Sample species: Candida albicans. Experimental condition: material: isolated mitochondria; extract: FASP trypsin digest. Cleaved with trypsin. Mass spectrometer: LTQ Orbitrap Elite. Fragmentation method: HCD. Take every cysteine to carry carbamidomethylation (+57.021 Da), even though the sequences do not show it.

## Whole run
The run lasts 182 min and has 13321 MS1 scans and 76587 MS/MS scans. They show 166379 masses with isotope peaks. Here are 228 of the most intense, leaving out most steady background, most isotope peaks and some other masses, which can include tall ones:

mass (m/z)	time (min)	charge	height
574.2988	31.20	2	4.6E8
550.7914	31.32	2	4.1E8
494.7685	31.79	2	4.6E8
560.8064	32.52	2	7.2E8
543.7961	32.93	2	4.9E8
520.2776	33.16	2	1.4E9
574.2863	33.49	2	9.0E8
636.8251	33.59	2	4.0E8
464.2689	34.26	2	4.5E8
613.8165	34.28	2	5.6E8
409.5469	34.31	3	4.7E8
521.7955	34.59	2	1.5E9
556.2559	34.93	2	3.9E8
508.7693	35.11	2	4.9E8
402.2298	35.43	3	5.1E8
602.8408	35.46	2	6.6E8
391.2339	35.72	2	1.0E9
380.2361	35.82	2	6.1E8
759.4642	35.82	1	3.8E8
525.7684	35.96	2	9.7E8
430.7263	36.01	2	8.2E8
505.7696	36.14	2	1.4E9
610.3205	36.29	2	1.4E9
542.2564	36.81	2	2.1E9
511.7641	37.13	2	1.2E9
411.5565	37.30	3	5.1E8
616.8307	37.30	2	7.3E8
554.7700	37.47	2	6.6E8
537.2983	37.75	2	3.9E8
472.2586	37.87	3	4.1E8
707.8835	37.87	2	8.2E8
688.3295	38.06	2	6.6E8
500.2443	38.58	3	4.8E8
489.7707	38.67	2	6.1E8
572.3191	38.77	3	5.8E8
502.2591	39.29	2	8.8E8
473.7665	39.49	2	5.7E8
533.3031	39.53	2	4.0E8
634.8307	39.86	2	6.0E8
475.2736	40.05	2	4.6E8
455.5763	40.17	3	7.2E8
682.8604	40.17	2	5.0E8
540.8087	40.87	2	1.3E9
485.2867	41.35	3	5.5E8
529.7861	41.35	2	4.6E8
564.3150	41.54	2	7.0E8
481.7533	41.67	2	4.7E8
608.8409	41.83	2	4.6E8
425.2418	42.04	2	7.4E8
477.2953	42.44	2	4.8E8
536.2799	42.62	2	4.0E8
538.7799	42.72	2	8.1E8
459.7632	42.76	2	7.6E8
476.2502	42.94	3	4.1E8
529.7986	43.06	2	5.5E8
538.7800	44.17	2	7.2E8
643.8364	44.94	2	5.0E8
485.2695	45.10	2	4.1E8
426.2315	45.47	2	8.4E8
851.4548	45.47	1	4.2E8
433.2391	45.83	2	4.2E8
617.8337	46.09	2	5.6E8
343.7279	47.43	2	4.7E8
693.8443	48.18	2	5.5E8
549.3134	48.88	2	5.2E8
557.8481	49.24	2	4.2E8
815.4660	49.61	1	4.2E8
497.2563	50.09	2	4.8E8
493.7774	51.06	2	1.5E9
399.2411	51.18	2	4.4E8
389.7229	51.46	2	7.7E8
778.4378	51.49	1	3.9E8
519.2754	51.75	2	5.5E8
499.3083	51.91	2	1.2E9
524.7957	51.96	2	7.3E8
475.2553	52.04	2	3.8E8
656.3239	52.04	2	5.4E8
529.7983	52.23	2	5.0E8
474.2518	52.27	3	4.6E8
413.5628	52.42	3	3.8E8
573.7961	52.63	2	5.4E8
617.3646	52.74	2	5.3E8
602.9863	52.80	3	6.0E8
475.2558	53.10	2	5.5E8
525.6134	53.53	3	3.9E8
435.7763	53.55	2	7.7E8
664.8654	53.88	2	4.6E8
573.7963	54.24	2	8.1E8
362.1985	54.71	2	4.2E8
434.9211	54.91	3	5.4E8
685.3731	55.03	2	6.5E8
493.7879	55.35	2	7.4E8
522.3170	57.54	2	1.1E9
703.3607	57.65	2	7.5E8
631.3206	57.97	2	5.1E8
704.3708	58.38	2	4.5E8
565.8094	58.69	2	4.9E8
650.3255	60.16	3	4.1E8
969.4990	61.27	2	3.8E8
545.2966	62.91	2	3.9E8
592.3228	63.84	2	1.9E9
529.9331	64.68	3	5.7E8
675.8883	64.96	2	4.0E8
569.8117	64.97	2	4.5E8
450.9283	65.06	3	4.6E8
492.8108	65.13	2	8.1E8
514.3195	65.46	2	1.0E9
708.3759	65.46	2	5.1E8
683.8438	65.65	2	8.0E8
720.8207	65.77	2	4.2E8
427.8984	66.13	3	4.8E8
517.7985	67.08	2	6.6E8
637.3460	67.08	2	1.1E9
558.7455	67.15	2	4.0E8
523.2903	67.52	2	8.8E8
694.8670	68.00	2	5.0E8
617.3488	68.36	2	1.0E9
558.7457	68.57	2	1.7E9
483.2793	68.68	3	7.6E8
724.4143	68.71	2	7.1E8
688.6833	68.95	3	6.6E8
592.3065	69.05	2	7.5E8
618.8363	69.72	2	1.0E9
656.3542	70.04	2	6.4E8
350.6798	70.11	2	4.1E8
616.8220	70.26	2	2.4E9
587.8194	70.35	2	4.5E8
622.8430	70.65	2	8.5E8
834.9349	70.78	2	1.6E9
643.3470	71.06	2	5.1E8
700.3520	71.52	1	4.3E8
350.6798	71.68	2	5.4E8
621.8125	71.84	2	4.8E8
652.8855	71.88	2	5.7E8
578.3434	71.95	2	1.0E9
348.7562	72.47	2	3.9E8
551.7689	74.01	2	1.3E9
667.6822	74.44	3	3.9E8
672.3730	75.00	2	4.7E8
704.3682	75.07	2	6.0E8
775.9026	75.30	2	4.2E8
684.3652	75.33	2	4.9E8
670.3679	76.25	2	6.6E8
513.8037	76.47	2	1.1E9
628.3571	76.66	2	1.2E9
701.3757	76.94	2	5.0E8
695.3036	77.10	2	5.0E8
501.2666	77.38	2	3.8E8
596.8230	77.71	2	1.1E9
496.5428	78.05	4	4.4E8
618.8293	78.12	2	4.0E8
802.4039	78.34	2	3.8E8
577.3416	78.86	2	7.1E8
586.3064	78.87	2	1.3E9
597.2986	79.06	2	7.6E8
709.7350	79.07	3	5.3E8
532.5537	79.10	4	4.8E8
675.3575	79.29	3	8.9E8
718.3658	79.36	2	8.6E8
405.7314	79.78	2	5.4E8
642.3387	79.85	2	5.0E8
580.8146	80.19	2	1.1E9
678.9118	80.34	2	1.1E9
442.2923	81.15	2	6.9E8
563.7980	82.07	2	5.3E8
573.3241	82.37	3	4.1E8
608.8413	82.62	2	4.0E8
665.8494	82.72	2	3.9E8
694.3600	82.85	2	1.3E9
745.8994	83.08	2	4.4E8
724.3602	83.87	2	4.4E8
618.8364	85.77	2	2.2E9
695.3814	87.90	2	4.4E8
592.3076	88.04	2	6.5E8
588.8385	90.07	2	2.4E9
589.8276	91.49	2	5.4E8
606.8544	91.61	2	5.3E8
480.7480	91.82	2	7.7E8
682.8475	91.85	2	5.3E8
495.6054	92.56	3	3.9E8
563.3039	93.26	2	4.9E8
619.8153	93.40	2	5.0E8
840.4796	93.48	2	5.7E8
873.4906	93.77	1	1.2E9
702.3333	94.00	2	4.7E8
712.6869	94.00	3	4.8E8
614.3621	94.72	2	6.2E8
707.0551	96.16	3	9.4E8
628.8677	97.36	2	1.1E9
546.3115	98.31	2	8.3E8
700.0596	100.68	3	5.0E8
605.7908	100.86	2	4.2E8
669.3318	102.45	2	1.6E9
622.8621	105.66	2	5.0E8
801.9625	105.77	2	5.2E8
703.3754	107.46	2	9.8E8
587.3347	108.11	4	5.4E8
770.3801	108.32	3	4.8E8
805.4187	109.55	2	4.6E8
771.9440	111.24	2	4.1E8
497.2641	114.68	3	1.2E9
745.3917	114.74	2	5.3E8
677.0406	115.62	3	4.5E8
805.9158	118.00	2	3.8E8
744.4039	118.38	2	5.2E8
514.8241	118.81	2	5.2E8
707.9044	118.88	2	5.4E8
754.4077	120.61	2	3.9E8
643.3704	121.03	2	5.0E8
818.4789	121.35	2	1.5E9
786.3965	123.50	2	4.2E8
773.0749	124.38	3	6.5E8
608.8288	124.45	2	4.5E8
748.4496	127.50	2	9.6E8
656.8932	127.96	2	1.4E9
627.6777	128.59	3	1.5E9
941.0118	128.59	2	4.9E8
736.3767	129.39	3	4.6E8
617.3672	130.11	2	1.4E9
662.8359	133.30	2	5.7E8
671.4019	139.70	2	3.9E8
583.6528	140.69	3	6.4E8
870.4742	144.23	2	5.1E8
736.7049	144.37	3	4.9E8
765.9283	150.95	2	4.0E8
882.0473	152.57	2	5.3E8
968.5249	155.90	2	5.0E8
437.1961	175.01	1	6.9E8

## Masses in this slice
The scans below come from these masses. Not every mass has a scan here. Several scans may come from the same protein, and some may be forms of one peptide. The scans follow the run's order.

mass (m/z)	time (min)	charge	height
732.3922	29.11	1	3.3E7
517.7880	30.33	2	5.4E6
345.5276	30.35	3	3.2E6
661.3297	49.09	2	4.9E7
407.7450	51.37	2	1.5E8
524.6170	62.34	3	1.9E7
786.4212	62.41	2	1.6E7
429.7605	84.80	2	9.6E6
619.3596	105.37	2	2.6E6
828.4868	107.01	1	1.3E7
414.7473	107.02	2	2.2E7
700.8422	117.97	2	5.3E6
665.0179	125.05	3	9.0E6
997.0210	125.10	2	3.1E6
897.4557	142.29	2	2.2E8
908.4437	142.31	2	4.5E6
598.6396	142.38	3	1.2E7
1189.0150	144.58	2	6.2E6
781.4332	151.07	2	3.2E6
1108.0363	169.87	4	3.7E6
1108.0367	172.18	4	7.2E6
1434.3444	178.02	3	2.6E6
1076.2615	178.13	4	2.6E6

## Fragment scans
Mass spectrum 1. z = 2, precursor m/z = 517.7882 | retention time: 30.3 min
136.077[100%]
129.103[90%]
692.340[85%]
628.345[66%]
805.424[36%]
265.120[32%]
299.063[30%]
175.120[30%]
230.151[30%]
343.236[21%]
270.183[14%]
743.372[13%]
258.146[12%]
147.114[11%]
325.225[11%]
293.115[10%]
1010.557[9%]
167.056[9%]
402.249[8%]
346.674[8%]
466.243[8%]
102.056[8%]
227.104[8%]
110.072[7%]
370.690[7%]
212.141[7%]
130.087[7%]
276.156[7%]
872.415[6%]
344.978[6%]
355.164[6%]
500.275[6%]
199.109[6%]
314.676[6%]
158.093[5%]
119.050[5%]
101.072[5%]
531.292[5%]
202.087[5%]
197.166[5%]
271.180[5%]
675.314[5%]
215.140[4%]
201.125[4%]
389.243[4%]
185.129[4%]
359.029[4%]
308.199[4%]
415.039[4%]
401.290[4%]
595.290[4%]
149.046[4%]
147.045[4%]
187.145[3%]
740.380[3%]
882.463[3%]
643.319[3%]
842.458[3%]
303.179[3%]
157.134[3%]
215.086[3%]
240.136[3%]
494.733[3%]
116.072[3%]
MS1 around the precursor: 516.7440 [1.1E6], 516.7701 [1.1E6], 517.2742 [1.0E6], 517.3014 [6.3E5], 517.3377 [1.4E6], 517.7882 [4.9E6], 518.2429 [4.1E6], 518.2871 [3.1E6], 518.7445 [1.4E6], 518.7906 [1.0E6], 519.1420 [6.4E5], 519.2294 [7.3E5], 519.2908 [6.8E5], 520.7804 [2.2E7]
Candidate peptides:
* TKLPEQYR, confident
Source protein: Uncharacterized protein (CAALFM_C500160WA, A0A1D8PMU3)
Marked peaks:
mz,ion
175.120,y1
466.243,y3
595.290,y4
692.340,y5
346.674,y5++
805.424,y6
230.151,b2
343.236,b3
158.093,y1-NH3
675.314,y5-NH3
212.141,b2-H2O
325.225,b3-H2O
199.109,internal PE-CO
227.104,internal PE
355.164,internal PEQ
101.072,Q immonium
102.056,E immonium
136.077,Y immonium
Likely interfering peptide: YEDPEVQR, 2+, precursor 518.24. Ions: b2 293.115, y2 303.179, y3 402.249, y4 531.292, y5 628.345, y6 743.372, y7 872.415

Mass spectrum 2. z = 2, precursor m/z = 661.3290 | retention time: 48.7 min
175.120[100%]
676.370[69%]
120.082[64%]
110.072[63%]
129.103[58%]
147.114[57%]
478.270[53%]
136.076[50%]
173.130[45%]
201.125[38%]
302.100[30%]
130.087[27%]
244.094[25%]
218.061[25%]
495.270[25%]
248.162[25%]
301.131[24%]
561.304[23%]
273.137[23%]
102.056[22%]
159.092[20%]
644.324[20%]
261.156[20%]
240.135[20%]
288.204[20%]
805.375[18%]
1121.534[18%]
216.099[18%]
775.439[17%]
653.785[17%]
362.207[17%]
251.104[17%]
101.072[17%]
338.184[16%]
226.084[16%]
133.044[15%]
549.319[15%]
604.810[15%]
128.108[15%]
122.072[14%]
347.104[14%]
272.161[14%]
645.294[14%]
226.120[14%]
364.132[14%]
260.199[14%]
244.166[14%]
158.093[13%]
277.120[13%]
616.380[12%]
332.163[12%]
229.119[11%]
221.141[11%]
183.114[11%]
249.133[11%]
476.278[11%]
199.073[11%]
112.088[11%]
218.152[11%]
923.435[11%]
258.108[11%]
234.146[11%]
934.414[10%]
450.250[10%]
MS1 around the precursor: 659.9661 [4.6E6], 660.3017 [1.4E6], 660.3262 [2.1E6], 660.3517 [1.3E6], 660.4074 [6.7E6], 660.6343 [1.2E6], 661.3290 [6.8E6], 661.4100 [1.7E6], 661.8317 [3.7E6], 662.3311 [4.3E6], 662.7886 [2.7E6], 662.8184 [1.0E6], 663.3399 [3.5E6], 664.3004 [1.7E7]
Candidate peptides:
* VTGCEVPTPYAK, confident
Source protein: Pyruvate dehydrogenase E1 component subunit beta (PDB1, Q5A5V6)
Marked peaks:
mz,ion
147.114,y1
218.152,y2
478.270,y4
676.370,y6
775.439,y7
1121.534,y10
201.125,b2
129.103,y1-H2O
130.087,y1-NH3
561.304,y5-H2O
183.114,b2-H2O
240.135,b3-H2O
923.435,b9-H2O
173.130,a2
332.163,internal PYA
347.104,internal GCE
102.056,E immonium
133.044,C(cam) immonium
136.076,Y immonium

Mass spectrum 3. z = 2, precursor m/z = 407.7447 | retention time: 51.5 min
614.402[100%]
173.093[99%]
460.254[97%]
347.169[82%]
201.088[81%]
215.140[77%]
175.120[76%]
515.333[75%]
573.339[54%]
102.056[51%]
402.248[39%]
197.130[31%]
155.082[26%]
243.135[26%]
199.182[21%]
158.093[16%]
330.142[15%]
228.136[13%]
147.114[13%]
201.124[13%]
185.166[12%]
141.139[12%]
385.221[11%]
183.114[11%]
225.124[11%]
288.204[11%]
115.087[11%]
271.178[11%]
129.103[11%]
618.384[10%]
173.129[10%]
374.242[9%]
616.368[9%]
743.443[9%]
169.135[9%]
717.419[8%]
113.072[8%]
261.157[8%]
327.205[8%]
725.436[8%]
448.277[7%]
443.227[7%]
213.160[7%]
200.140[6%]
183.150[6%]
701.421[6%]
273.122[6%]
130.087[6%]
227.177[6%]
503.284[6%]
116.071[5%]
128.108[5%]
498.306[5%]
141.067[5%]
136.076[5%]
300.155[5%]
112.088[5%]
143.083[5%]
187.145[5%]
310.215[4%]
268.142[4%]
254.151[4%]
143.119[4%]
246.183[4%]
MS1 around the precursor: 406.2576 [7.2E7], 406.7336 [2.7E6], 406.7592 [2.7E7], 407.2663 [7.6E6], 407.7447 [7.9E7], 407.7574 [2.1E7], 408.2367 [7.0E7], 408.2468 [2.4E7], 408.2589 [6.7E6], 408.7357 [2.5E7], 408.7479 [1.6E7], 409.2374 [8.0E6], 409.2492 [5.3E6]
Candidate peptides:
* AEVLNLR, confident
Source protein: Pyruvate dehydrogenase E1 component subunit beta (PDB1, Q5A5V6)
Marked peaks:
mz,ion
175.120,y1
288.204,y2
402.248,y3
515.333,y4
614.402,y5
743.443,y6
201.088,b2
300.155,b3
158.093,y1-NH3
271.178,y2-NH3
385.221,y3-NH3
498.306,y4-NH3
725.436,y6-H2O
173.093,a2
185.166,internal VL-CO
200.140,internal LN-CO
213.160,internal VL
228.136,internal LN
327.205,internal VLN
102.056,E immonium
112.088,R-NH3 immonium

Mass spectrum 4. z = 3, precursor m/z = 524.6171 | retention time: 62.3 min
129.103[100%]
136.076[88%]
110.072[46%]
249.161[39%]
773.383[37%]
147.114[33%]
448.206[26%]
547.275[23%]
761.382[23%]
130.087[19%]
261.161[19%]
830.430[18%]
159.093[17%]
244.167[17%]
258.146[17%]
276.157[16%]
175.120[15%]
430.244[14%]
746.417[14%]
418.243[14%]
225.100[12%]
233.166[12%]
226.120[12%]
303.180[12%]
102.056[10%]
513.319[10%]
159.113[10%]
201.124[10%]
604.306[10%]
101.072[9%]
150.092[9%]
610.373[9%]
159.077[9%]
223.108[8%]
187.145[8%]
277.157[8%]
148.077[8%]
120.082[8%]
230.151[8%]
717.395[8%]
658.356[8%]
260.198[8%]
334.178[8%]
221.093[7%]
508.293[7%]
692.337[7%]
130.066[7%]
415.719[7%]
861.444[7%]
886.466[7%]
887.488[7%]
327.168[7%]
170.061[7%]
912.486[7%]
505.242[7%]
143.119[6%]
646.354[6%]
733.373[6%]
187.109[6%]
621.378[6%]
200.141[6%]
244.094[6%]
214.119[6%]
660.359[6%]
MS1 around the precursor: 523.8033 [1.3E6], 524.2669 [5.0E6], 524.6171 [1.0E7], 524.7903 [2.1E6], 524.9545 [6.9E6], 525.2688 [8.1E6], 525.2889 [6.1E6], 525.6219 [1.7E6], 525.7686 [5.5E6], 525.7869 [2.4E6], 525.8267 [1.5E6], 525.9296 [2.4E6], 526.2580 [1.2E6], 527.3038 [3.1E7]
Candidate peptides:
* TKPQTLENLVGDEK, fairly confident
Source protein: Uncharacterized protein (CAALFM_C500160WA, A0A1D8PMU3)
Marked peaks:
mz,ion
147.114,y1
276.157,y2
448.206,y4
547.275,y5
660.359,y6
230.151,b2
912.486,b8
129.103,y1-H2O
130.087,y1-NH3
258.146,y2-H2O
101.072,Q immonium
102.056,E immonium

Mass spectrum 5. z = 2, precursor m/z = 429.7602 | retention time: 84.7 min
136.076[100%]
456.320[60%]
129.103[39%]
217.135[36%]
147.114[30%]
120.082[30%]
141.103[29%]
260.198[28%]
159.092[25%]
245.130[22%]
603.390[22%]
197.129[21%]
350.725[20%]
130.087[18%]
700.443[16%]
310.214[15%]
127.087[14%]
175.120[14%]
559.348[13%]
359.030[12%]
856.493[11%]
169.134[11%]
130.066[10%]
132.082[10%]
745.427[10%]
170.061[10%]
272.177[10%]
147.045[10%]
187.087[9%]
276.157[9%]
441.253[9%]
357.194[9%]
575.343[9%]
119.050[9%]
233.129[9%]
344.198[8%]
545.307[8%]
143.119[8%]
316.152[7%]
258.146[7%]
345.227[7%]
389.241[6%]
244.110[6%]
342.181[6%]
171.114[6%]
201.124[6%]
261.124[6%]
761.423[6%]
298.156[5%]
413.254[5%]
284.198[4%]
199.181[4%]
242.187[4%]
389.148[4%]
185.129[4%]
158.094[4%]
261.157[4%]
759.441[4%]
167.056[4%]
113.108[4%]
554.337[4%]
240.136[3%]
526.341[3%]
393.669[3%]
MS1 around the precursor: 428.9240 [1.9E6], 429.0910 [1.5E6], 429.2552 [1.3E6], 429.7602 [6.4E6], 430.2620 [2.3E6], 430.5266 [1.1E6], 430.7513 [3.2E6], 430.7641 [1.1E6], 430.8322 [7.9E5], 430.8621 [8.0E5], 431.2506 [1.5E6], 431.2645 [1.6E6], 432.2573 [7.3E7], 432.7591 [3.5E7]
Candidate peptides:
* IWGLIEK, confident
Source protein: Uncharacterized protein (CAALFM_C500160WA, A0A1D8PMU3)
Marked peaks:
mz,ion
147.114,y1
276.157,y2
389.241,y3
559.348,y5
745.427,y6
357.194,b3
129.103,y1-H2O
130.087,y1-NH3
258.146,y2-H2O
272.177,a2
159.092,W immonium

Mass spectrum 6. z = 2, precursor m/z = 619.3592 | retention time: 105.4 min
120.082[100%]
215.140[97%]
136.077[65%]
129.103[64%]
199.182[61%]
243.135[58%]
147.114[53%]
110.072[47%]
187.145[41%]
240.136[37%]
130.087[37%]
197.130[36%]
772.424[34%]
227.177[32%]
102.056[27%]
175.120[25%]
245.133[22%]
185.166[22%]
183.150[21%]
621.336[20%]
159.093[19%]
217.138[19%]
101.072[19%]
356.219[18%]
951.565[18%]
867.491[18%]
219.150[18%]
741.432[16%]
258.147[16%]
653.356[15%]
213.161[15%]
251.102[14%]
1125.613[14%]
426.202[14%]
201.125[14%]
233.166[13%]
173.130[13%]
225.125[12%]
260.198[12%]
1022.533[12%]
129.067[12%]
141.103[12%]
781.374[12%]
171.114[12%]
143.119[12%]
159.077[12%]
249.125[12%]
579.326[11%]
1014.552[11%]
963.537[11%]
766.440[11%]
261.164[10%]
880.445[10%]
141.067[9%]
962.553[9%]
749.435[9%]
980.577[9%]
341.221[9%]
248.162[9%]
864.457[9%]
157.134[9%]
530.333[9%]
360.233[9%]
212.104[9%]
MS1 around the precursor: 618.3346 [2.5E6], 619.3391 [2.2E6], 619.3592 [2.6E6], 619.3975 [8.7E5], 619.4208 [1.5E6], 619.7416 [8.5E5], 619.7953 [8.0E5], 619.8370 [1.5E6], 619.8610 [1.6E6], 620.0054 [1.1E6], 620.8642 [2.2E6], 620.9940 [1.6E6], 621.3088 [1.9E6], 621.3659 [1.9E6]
Candidate peptides:
* GTVLTIYELTK, confident
Source protein: ESCRT-II subunit protein (CSU57, Q5AK78)
Marked peaks:
mz,ion
147.114,y1
248.162,y2
653.356,y5
766.440,y6
867.491,y7
980.577,y8
159.077,b2
258.147,b3
129.103,y1-H2O
130.087,y1-NH3
962.553,y8-H2O
141.067,b2-H2O
240.136,b3-H2O
102.056,E immonium
136.077,Y immonium

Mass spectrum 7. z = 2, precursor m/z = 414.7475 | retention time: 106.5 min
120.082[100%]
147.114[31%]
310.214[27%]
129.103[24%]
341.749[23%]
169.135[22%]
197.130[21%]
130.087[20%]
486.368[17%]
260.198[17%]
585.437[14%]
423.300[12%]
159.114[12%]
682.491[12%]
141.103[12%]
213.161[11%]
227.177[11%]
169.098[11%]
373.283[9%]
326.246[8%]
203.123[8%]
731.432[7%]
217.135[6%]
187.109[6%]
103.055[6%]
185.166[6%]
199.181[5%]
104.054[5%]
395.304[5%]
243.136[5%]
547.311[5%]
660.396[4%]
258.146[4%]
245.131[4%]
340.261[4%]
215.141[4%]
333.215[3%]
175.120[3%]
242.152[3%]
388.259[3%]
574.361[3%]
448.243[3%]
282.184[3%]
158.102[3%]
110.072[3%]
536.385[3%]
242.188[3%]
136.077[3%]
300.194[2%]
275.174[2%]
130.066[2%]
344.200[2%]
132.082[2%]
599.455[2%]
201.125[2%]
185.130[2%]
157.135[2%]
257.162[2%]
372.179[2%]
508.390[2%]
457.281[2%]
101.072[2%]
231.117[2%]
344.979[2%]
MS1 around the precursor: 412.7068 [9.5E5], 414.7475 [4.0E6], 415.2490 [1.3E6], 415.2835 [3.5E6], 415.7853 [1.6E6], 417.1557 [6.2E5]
Candidate peptides:
* PAIVDSVK, confident
Source protein: Pyruvate dehydrogenase E1 component subunit beta (PDB1, Q5A5V6)
Marked peaks:
mz,ion
147.114,y1
333.215,y3
448.243,y4
547.311,y5
660.396,y6
731.432,y7
169.098,b2
282.184,b3
129.103,y1-H2O
130.087,y1-NH3
141.103,a2

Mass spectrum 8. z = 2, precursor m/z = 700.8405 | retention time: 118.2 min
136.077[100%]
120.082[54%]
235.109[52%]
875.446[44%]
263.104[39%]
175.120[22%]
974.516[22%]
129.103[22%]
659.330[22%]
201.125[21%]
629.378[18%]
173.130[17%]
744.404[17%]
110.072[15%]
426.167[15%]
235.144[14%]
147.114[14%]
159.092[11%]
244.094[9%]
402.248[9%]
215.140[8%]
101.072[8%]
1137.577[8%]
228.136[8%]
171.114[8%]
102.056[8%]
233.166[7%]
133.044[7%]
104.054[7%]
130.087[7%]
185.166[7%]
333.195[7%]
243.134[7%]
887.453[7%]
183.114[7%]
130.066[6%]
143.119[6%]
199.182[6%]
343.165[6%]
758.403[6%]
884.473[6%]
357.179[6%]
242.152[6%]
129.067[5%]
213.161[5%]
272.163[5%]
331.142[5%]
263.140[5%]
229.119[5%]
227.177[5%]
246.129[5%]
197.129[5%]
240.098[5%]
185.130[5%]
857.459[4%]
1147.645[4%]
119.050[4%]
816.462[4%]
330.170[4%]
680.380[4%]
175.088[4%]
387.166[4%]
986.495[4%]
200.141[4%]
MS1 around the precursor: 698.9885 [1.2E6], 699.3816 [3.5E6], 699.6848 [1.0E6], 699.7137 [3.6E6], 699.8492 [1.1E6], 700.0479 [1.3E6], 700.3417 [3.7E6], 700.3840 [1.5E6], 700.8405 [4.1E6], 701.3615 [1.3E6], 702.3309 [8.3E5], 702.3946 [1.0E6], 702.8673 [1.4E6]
Candidate peptides:
* DFYVMDNIGGIR at M+1, confident
Source protein: Uncharacterized protein (CAALFM_C500160WA, A0A1D8PMU3)
Marked peaks:
mz,ion
175.120,y1
402.248,y4
629.378,y6
744.404,y7
875.446,y8
974.516,y9
1137.577,y10
263.104,b2
426.167,b3
235.109,a2
143.119,internal IG-CO
171.114,internal IG
200.141,internal NI-CO
228.136,internal NI
235.144,internal YV-CO
263.140,internal YV
343.165,internal DNI
104.054,M immonium
120.082,F immonium
136.077,Y immonium

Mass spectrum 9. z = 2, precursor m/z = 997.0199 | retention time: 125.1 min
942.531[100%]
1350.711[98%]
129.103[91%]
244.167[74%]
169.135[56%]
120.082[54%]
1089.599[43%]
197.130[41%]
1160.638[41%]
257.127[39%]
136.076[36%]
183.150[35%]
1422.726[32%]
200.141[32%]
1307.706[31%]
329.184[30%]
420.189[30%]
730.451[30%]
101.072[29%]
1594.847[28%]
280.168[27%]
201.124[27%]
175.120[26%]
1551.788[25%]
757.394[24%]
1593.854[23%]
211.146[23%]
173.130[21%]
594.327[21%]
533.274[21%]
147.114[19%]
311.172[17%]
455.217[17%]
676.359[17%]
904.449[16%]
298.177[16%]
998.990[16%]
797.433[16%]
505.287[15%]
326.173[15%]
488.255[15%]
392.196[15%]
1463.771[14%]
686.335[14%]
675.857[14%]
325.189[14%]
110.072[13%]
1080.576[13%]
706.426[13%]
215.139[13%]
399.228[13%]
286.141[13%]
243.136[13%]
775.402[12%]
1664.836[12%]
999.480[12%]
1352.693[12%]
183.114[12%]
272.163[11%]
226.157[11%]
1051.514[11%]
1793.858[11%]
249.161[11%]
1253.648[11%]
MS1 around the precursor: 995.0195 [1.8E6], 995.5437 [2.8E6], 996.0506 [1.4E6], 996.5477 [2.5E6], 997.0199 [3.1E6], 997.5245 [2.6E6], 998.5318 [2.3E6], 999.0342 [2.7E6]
Candidate peptides:
* AKELEDFAFPDTEVILR, confident
Source protein: Pyruvate dehydrogenase E1 component subunit beta (PDB1, Q5A5V6)
Marked peaks:
mz,ion
175.120,y1
730.451,y6
942.531,y8
1089.599,y9
1160.638,y10
1307.706,y11
1422.726,y12
1551.788,y13
200.141,b2
329.184,b3
686.335,b6
904.449,b8
1051.514,b9
183.114,b2-NH3
311.172,b3-H2O
120.082,F immonium

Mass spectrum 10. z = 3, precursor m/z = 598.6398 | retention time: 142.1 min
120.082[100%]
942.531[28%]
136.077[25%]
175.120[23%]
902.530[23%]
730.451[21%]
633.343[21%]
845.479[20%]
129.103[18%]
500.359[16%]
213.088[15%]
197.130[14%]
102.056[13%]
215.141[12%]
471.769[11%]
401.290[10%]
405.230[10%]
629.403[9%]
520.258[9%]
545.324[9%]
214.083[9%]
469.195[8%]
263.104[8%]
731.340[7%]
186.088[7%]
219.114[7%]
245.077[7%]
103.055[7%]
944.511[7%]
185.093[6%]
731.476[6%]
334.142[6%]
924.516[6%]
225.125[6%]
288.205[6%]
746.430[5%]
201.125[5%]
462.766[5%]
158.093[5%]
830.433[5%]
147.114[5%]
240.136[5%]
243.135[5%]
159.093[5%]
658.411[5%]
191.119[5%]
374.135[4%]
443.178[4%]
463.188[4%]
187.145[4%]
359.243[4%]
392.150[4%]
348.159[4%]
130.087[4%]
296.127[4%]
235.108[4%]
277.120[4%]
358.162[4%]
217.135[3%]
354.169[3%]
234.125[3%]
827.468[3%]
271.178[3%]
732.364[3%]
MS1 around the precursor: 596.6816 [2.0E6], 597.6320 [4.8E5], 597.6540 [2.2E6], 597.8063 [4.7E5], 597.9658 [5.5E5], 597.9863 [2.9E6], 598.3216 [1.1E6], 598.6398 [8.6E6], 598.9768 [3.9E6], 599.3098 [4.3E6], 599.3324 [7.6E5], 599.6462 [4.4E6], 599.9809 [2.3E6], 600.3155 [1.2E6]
Against scan 9, this peptide measures about 199.13 Da lighter. Shared peaks include that scan's y1, y6 and y8.
Candidate peptides:
* ELEDFAFPDTEVILR, confident
Source protein: Pyruvate dehydrogenase E1 component subunit beta (PDB1, Q5A5V6)
Marked peaks:
mz,ion
175.120,y1
288.205,y2
401.290,y3
500.359,y4
629.403,y5
730.451,y6
845.479,y7
942.531,y8
471.769,y8++
243.135,b2
158.093,y1-NH3
271.178,y2-NH3
827.468,y7-H2O
924.516,y8-H2O
462.766,y8-H2O++
225.125,b2-H2O
354.169,b3-H2O
469.195,b4-H2O
102.056,a1
215.141,a2
185.093,internal PD-CO
191.119,internal FA-CO
213.088,internal PD
219.114,internal FA
235.108,internal DF-CO
245.077,internal ED
263.104,internal DF
334.142,internal DFA
358.162,internal LED
374.135,internal EDF-H2O
392.150,internal EDF
443.178,internal PDTE
463.188,internal EDFA
120.082,F immonium

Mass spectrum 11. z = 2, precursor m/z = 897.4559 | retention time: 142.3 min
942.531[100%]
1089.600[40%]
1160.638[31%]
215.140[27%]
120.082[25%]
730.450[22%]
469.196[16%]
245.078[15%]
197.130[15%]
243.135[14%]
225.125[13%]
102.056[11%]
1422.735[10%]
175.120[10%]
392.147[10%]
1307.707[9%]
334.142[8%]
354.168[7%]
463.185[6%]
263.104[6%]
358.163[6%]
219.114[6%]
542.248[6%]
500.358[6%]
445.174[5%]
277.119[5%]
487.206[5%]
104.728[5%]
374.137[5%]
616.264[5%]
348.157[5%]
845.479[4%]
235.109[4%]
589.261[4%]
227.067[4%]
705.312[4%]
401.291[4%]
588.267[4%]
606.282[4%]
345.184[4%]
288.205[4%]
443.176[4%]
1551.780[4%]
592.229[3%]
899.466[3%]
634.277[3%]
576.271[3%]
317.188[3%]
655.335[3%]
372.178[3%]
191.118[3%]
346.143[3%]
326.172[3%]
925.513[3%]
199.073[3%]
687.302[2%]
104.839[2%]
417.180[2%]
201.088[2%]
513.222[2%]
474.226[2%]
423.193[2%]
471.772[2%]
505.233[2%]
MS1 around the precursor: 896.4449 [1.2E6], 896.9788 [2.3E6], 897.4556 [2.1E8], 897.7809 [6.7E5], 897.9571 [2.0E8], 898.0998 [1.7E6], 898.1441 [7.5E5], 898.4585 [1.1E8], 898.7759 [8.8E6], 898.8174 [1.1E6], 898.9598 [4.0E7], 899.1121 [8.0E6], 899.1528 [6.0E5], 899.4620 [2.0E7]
The same neutral mass as scan 10, in a different charge state and at about the same time. Recurring here: that scan's y1, y2, y3, y4, y6, y7, y8 and y8++.
Candidate peptides:
* ELEDFAFPDTEVILR, confident
Source protein: Pyruvate dehydrogenase E1 component subunit beta (PDB1, Q5A5V6)
Marked peaks:
mz,ion
175.120,y1
288.205,y2
401.291,y3
500.358,y4
730.450,y6
845.479,y7
942.531,y8
471.772,y8++
1089.600,y9
1160.638,y10
1307.707,y11
1422.735,y12
1551.780,y13
243.135,b2
372.178,b3
487.206,b4
634.277,b5
705.312,b6
925.513,y8-NH3
225.125,b2-H2O
354.168,b3-H2O
469.196,b4-H2O
616.264,b5-H2O
687.302,b6-H2O
102.056,a1
215.140,a2
606.282,a5
191.118,internal FA-CO
219.114,internal FA
227.067,internal ED-H2O
235.109,internal DF-CO
245.078,internal ED
263.104,internal DF
334.142,internal DFA
358.163,internal LED
374.137,internal EDF-H2O
392.147,internal EDF
443.176,internal PDTE
463.185,internal EDFA
505.233,internal LEDF
542.248,internal PDTEV
655.335,internal PDTEVI
120.082,F immonium

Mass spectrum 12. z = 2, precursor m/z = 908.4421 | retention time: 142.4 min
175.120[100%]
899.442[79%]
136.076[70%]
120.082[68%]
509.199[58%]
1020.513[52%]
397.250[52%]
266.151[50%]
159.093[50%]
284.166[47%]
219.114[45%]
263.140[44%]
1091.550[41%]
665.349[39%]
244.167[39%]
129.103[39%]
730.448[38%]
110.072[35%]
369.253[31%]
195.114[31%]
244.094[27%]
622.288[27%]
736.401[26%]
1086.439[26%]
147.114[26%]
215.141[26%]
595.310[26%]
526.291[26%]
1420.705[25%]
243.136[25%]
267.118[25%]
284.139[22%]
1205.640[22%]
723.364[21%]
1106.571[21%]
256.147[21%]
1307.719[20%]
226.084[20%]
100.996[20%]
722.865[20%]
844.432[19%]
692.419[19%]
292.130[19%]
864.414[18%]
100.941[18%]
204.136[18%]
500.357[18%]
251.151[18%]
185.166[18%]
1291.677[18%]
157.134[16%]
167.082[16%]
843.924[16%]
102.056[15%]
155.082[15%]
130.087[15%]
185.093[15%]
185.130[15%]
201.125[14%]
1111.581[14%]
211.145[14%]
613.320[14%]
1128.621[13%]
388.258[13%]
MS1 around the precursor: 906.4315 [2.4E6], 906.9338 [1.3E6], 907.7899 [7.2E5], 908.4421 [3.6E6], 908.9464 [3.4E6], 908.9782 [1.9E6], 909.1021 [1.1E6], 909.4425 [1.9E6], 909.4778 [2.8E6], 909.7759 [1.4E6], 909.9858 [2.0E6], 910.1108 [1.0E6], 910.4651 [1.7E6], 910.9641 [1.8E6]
Candidate peptides: no confident match

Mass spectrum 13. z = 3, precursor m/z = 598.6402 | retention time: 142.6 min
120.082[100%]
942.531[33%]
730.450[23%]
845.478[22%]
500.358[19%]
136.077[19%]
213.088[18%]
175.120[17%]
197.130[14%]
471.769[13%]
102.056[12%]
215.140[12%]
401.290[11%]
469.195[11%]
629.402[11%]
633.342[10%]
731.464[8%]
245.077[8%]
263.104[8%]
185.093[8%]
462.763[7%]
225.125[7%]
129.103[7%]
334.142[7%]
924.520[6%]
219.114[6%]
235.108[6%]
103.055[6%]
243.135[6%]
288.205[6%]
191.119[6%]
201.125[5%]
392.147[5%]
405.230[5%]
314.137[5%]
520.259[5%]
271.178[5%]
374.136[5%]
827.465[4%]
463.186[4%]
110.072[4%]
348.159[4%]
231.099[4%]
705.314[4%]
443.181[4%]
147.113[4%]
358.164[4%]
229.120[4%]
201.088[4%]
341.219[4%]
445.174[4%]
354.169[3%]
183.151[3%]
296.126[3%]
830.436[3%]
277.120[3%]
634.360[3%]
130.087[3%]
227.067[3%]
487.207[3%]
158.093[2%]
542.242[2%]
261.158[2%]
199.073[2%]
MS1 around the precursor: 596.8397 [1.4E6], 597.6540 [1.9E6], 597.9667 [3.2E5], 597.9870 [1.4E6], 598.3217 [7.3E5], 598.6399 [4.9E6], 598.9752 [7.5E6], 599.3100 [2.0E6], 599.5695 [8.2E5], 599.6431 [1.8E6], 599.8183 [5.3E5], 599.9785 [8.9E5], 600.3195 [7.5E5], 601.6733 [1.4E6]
The same precursor as scan 10. Recurring here: that scan's y2, y3, y4, y5, y6, y7, y8 and y8++.
Candidate peptides:
* ELEDFAFPDTEVILR, confident
Source protein: Pyruvate dehydrogenase E1 component subunit beta (PDB1, Q5A5V6)
Marked peaks:
mz,ion
175.120,y1
288.205,y2
401.290,y3
500.358,y4
629.402,y5
730.450,y6
845.478,y7
942.531,y8
471.769,y8++
243.135,b2
487.207,b4
705.314,b6
158.093,y1-NH3
271.178,y2-NH3
827.465,y7-H2O
924.520,y8-H2O
462.763,y8-H2O++
225.125,b2-H2O
354.169,b3-H2O
469.195,b4-H2O
102.056,a1
215.140,a2
185.093,internal PD-CO
191.119,internal FA-CO
201.125,internal EV-CO
213.088,internal PD
219.114,internal FA
227.067,internal ED-H2O
229.120,internal EV
231.099,internal TE
235.108,internal DF-CO
245.077,internal ED
263.104,internal DF
296.126,internal PDT-H2O
314.137,internal PDT
334.142,internal DFA
358.164,internal LED
374.136,internal EDF-H2O
392.147,internal EDF
443.181,internal PDTE
463.186,internal EDFA
120.082,F immonium

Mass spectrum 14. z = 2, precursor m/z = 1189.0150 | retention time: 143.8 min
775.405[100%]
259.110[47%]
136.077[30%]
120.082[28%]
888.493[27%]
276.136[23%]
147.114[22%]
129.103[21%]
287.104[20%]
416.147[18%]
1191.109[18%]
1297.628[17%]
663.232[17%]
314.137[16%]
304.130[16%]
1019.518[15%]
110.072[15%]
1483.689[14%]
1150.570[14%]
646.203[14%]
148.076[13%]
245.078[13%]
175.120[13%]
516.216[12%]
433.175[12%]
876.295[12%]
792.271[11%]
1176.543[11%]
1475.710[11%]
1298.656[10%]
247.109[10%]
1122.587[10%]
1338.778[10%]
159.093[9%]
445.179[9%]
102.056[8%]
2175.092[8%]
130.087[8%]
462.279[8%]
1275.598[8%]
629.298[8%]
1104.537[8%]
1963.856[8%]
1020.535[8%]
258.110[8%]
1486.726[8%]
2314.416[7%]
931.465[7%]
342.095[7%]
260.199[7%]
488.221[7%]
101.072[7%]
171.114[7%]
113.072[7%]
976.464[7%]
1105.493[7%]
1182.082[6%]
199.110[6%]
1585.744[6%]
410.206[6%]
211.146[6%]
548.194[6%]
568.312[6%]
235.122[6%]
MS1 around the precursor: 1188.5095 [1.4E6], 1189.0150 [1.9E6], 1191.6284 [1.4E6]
Candidate peptides: unidentified

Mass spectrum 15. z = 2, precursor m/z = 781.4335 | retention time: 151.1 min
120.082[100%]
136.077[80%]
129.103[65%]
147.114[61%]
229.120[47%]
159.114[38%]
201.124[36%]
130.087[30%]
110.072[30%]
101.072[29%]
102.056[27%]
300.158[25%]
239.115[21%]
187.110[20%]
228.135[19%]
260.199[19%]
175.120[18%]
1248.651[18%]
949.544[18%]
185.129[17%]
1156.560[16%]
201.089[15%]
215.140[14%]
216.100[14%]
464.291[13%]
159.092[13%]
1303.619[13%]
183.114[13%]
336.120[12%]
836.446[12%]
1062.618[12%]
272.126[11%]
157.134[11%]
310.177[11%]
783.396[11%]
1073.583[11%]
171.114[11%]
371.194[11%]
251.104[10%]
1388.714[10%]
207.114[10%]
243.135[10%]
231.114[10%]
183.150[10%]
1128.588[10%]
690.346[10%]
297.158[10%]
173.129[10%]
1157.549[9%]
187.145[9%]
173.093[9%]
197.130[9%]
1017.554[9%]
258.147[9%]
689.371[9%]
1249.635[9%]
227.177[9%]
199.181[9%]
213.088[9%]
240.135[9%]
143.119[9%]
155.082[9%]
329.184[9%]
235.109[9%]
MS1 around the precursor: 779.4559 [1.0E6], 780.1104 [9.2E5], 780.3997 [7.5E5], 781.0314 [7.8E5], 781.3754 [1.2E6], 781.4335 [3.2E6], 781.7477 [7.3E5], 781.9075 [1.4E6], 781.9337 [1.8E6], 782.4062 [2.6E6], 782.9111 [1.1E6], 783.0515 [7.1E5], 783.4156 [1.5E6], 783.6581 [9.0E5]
Candidate peptides:
* VEAAEILEKDFGIK, confident
Source protein: Pyruvate dehydrogenase E1 component subunit beta (PDB1, Q5A5V6)
Marked peaks:
mz,ion
147.114,y1
260.199,y2
464.291,y4
836.446,y7
949.544,y8
1062.618,y9
229.120,b2
300.158,b3
371.194,b4
129.103,y1-H2O
130.087,y1-NH3
201.124,a2
272.126,internal EAA
102.056,E immonium
120.082,F immonium

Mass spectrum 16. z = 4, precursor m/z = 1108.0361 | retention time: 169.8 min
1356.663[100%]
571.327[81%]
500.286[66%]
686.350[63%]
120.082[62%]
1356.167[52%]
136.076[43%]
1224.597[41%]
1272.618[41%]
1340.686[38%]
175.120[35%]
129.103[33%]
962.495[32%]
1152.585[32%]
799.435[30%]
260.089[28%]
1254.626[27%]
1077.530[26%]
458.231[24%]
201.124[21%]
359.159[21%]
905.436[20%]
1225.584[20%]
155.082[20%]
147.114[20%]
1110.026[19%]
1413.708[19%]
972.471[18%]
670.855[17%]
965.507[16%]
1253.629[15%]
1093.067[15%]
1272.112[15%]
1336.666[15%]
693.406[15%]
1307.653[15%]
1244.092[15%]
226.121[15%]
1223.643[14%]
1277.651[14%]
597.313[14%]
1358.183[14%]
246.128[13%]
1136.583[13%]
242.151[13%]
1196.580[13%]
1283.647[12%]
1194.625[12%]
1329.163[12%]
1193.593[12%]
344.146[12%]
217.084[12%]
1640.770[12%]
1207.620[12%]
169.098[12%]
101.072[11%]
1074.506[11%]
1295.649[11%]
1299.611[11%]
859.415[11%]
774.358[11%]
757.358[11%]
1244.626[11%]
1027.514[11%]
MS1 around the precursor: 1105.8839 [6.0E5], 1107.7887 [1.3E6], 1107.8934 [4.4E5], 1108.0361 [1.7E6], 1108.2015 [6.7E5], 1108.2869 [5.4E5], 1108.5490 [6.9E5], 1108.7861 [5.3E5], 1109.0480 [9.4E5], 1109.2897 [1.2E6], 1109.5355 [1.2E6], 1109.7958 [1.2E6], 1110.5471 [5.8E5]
Candidate peptides:
* KTNHLVTVENGFPGFGVGSEICAQIMESEAFDYLDAPVER at M+2, tentative
* KTNHLVTVENGFPGFGVGSEICAQ[+0.9840]IMESEAFDYLDAPVER at M+1, doubtful
* KTNHLVTVEN[+0.9840]GFPGFGVGSEICAQIMESEAFDYLDAPVER at M+1, doubtful
Source protein: Pyruvate dehydrogenase E1 component subunit beta (PDB1, Q5A5V6)
Marked peaks for the leading candidate:
mz,ion
175.120,y1
500.286,y4
571.327,y5
686.350,y6
799.435,y7
962.495,y8
1077.530,y9
1224.597,y10
1295.649,y11
1640.770,y14
693.406,b6
597.313,b11++
1340.686,b12
670.855,b12++
1272.112,b24++
1027.514,b20-NH3++
155.082,internal PG
169.098,internal AP
201.124,internal VT
217.084,internal SE
242.151,internal QI
101.072,Q immonium
120.082,F immonium
136.076,Y immonium
1272.618,b24++ iso1

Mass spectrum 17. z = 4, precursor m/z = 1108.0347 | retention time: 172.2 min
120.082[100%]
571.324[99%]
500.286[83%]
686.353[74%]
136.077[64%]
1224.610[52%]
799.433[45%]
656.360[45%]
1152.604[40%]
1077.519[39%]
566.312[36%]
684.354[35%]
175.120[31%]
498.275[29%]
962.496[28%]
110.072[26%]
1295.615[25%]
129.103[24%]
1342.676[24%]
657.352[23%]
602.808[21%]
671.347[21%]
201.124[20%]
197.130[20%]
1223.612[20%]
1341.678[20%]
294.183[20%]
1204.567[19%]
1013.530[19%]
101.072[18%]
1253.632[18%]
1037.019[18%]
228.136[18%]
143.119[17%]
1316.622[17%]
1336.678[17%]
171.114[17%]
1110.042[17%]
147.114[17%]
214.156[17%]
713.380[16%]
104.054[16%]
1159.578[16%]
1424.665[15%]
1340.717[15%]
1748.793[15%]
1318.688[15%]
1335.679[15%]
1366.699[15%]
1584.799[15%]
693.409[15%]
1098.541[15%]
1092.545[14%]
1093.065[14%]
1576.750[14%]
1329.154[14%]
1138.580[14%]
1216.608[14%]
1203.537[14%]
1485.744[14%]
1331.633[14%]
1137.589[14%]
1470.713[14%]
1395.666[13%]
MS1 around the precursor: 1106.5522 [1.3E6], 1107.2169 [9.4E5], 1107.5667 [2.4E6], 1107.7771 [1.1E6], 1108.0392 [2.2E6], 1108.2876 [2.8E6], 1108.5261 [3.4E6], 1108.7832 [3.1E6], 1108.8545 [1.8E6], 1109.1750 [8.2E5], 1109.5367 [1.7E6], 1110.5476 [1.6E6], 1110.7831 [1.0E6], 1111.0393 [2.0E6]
Candidate peptides:
* KTNHLVTVEN[+0.9840]GFPGFGVGSEICAQIMESEAFDYLDAPVER at M+1, fairly confident
Source protein: Pyruvate dehydrogenase E1 component subunit beta (PDB1, Q5A5V6)
Marked peaks:
mz,ion
175.120,y1
500.286,y4
571.324,y5
686.353,y6
799.433,y7
962.496,y8
1077.519,y9
1224.610,y10
1295.615,y11
1424.665,y12
693.409,b6
1137.589,b10
1341.678,b12
671.347,b12++
1093.065,b21++
1329.154,b25++
197.130,internal PV
201.124,internal VT
101.072,Q immonium
104.054,M immonium
110.072,H immonium
120.082,F immonium
136.077,Y immonium
1342.676,b12 iso1

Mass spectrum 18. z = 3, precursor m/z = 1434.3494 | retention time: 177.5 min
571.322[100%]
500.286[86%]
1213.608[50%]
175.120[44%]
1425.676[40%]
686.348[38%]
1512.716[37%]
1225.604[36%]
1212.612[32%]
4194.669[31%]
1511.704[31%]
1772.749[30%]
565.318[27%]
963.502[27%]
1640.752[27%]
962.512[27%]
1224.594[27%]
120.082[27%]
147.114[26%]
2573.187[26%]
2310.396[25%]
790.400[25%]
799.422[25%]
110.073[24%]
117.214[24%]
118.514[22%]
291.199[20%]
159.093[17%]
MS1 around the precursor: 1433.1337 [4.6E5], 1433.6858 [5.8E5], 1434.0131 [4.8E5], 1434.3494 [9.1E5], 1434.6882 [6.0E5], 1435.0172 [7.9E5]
Candidate peptides:
* TNHLVTVENGFPGFGVGSEICAQIMESEAFDYLDAPVER at M+2, leaning
* TNHLVTVEN[+0.9840]GFPGFGVGSEICAQIMESEAFDYLDAPVER at M+1, doubtful
Source protein: Pyruvate dehydrogenase E1 component subunit beta (PDB1, Q5A5V6)
Marked peaks for the leading candidate:
mz,ion
175.120,y1
500.286,y4
571.322,y5
686.348,y6
799.422,y7
962.512,y8
1224.594,y10
1511.704,y13
1640.752,y14
2573.187,y22
565.318,b5
1212.612,b11
110.073,H immonium
120.082,F immonium
1213.608,b11 iso1
1225.604,y10 iso1
1512.716,y13 iso1

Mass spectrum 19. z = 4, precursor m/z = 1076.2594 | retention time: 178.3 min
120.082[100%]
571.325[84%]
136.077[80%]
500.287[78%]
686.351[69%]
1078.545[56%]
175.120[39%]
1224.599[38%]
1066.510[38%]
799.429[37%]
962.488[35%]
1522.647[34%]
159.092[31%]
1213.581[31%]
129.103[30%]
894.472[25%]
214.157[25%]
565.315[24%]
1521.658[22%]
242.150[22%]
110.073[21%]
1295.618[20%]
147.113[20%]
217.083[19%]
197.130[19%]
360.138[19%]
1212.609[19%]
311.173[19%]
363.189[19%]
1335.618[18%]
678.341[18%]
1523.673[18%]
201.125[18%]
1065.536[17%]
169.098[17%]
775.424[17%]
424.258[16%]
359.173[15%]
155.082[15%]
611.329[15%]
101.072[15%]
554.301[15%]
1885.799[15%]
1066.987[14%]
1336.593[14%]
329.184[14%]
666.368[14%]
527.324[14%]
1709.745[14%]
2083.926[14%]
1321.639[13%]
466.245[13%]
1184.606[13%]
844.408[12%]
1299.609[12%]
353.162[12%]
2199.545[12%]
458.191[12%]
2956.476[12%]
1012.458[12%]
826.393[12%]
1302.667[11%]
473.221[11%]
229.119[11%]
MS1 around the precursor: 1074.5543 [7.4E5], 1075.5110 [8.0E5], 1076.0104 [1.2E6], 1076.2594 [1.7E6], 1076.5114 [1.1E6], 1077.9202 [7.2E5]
Candidate peptides:
* TNHLVTVEN[+0.9840]GFPGFGVGSEICAQIMESEAFDYLDAPVER at M+2, tentative
* TNHLVTVENGFPGFGVGSEICAQIMESEAFDYLDAPVER at M+3, doubtful
* TNHLVTVENGFPGFGVGSEICAQ[+0.9840]IMESEAFDYLDAPVER at M+2, doubtful
Source protein: Pyruvate dehydrogenase E1 component subunit beta (PDB1, Q5A5V6)
Marked peaks for the leading candidate:
mz,ion
175.120,y1
500.287,y4
571.325,y5
686.351,y6
799.429,y7
962.488,y8
1224.599,y10
1295.618,y11
2083.926,y18
353.162,b3
466.245,b4
565.315,b5
666.368,b6
894.472,b8
1066.510,b10
1213.581,b11
554.301,y5-NH3
1321.639,b25-H2O++
155.082,internal PG
169.098,internal AP
197.130,internal PV
201.125,internal VT
214.157,internal QI-CO
217.083,internal SE
229.119,internal VE
242.150,internal QI
359.173,internal GFPG
360.138,internal CAQ
473.221,internal ICAQ
101.072,Q immonium
110.073,H immonium
120.082,F immonium
136.077,Y immonium

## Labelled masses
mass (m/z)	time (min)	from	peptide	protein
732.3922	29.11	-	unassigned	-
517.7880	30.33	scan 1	TKLPEQYR	Uncharacterized protein (A0A1D8PMU3)
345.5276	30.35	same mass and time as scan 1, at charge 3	TKLPEQYR	Uncharacterized protein (A0A1D8PMU3)
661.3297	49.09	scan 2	VTGCEVPTPYAK	PDB1
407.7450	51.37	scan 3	AEVLNLR	PDB1
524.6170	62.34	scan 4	TKPQTLENLVGDEK	Uncharacterized protein (A0A1D8PMU3)
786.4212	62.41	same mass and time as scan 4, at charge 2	TKPQTLENLVGDEK	Uncharacterized protein (A0A1D8PMU3)
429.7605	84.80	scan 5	IWGLIEK	Uncharacterized protein (A0A1D8PMU3)
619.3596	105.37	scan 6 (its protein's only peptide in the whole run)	GTVLTIYELTK	CSU57 (rests on one peptide)
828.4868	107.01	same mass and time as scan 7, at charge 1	PAIVDSVK	PDB1
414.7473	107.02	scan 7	PAIVDSVK	PDB1
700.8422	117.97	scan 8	DFYVMDNIGGIR at M+1	Uncharacterized protein (A0A1D8PMU3)
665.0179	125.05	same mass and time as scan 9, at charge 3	AKELEDFAFPDTEVILR	PDB1
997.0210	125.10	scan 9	AKELEDFAFPDTEVILR	PDB1
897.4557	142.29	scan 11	ELEDFAFPDTEVILR	PDB1
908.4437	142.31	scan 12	unassigned	-
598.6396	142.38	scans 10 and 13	ELEDFAFPDTEVILR	PDB1
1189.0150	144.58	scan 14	unassigned	-
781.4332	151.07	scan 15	VEAAEILEKDFGIK	PDB1
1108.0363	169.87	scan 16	KTNHLVTVENGFPGFGVGSEICAQIMESEAFDYLDAPVER at M+2 (uncertain)	PDB1
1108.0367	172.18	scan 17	KTNHLVTVEN[+0.9840]GFPGFGVGSEICAQIMESEAFDYLDAPVER at M+1	PDB1
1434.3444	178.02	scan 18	TNHLVTVENGFPGFGVGSEICAQIMESEAFDYLDAPVER at M+2 (uncertain)	PDB1
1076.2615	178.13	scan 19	TNHLVTVEN[+0.9840]GFPGFGVGSEICAQIMESEAFDYLDAPVER at M+2 (uncertain)	PDB1

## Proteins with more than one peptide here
- Scans 1, 4, 5 and 8: 4 peptides of Uncharacterized protein (CAALFM_C500160WA, A0A1D8PMU3). These scans cover residues 62-69, 148-161, 212-223 and 227-233 of its 244 residues.
- Scans 2, 3, 7, 9, 10, 11, 13, 15, 16, 17, 18 and 19: 8 peptides of Pyruvate dehydrogenase E1 component subunit beta (PDB1, Q5A5V6). These scans cover residues 269-289 and 297-371 of its 379 residues.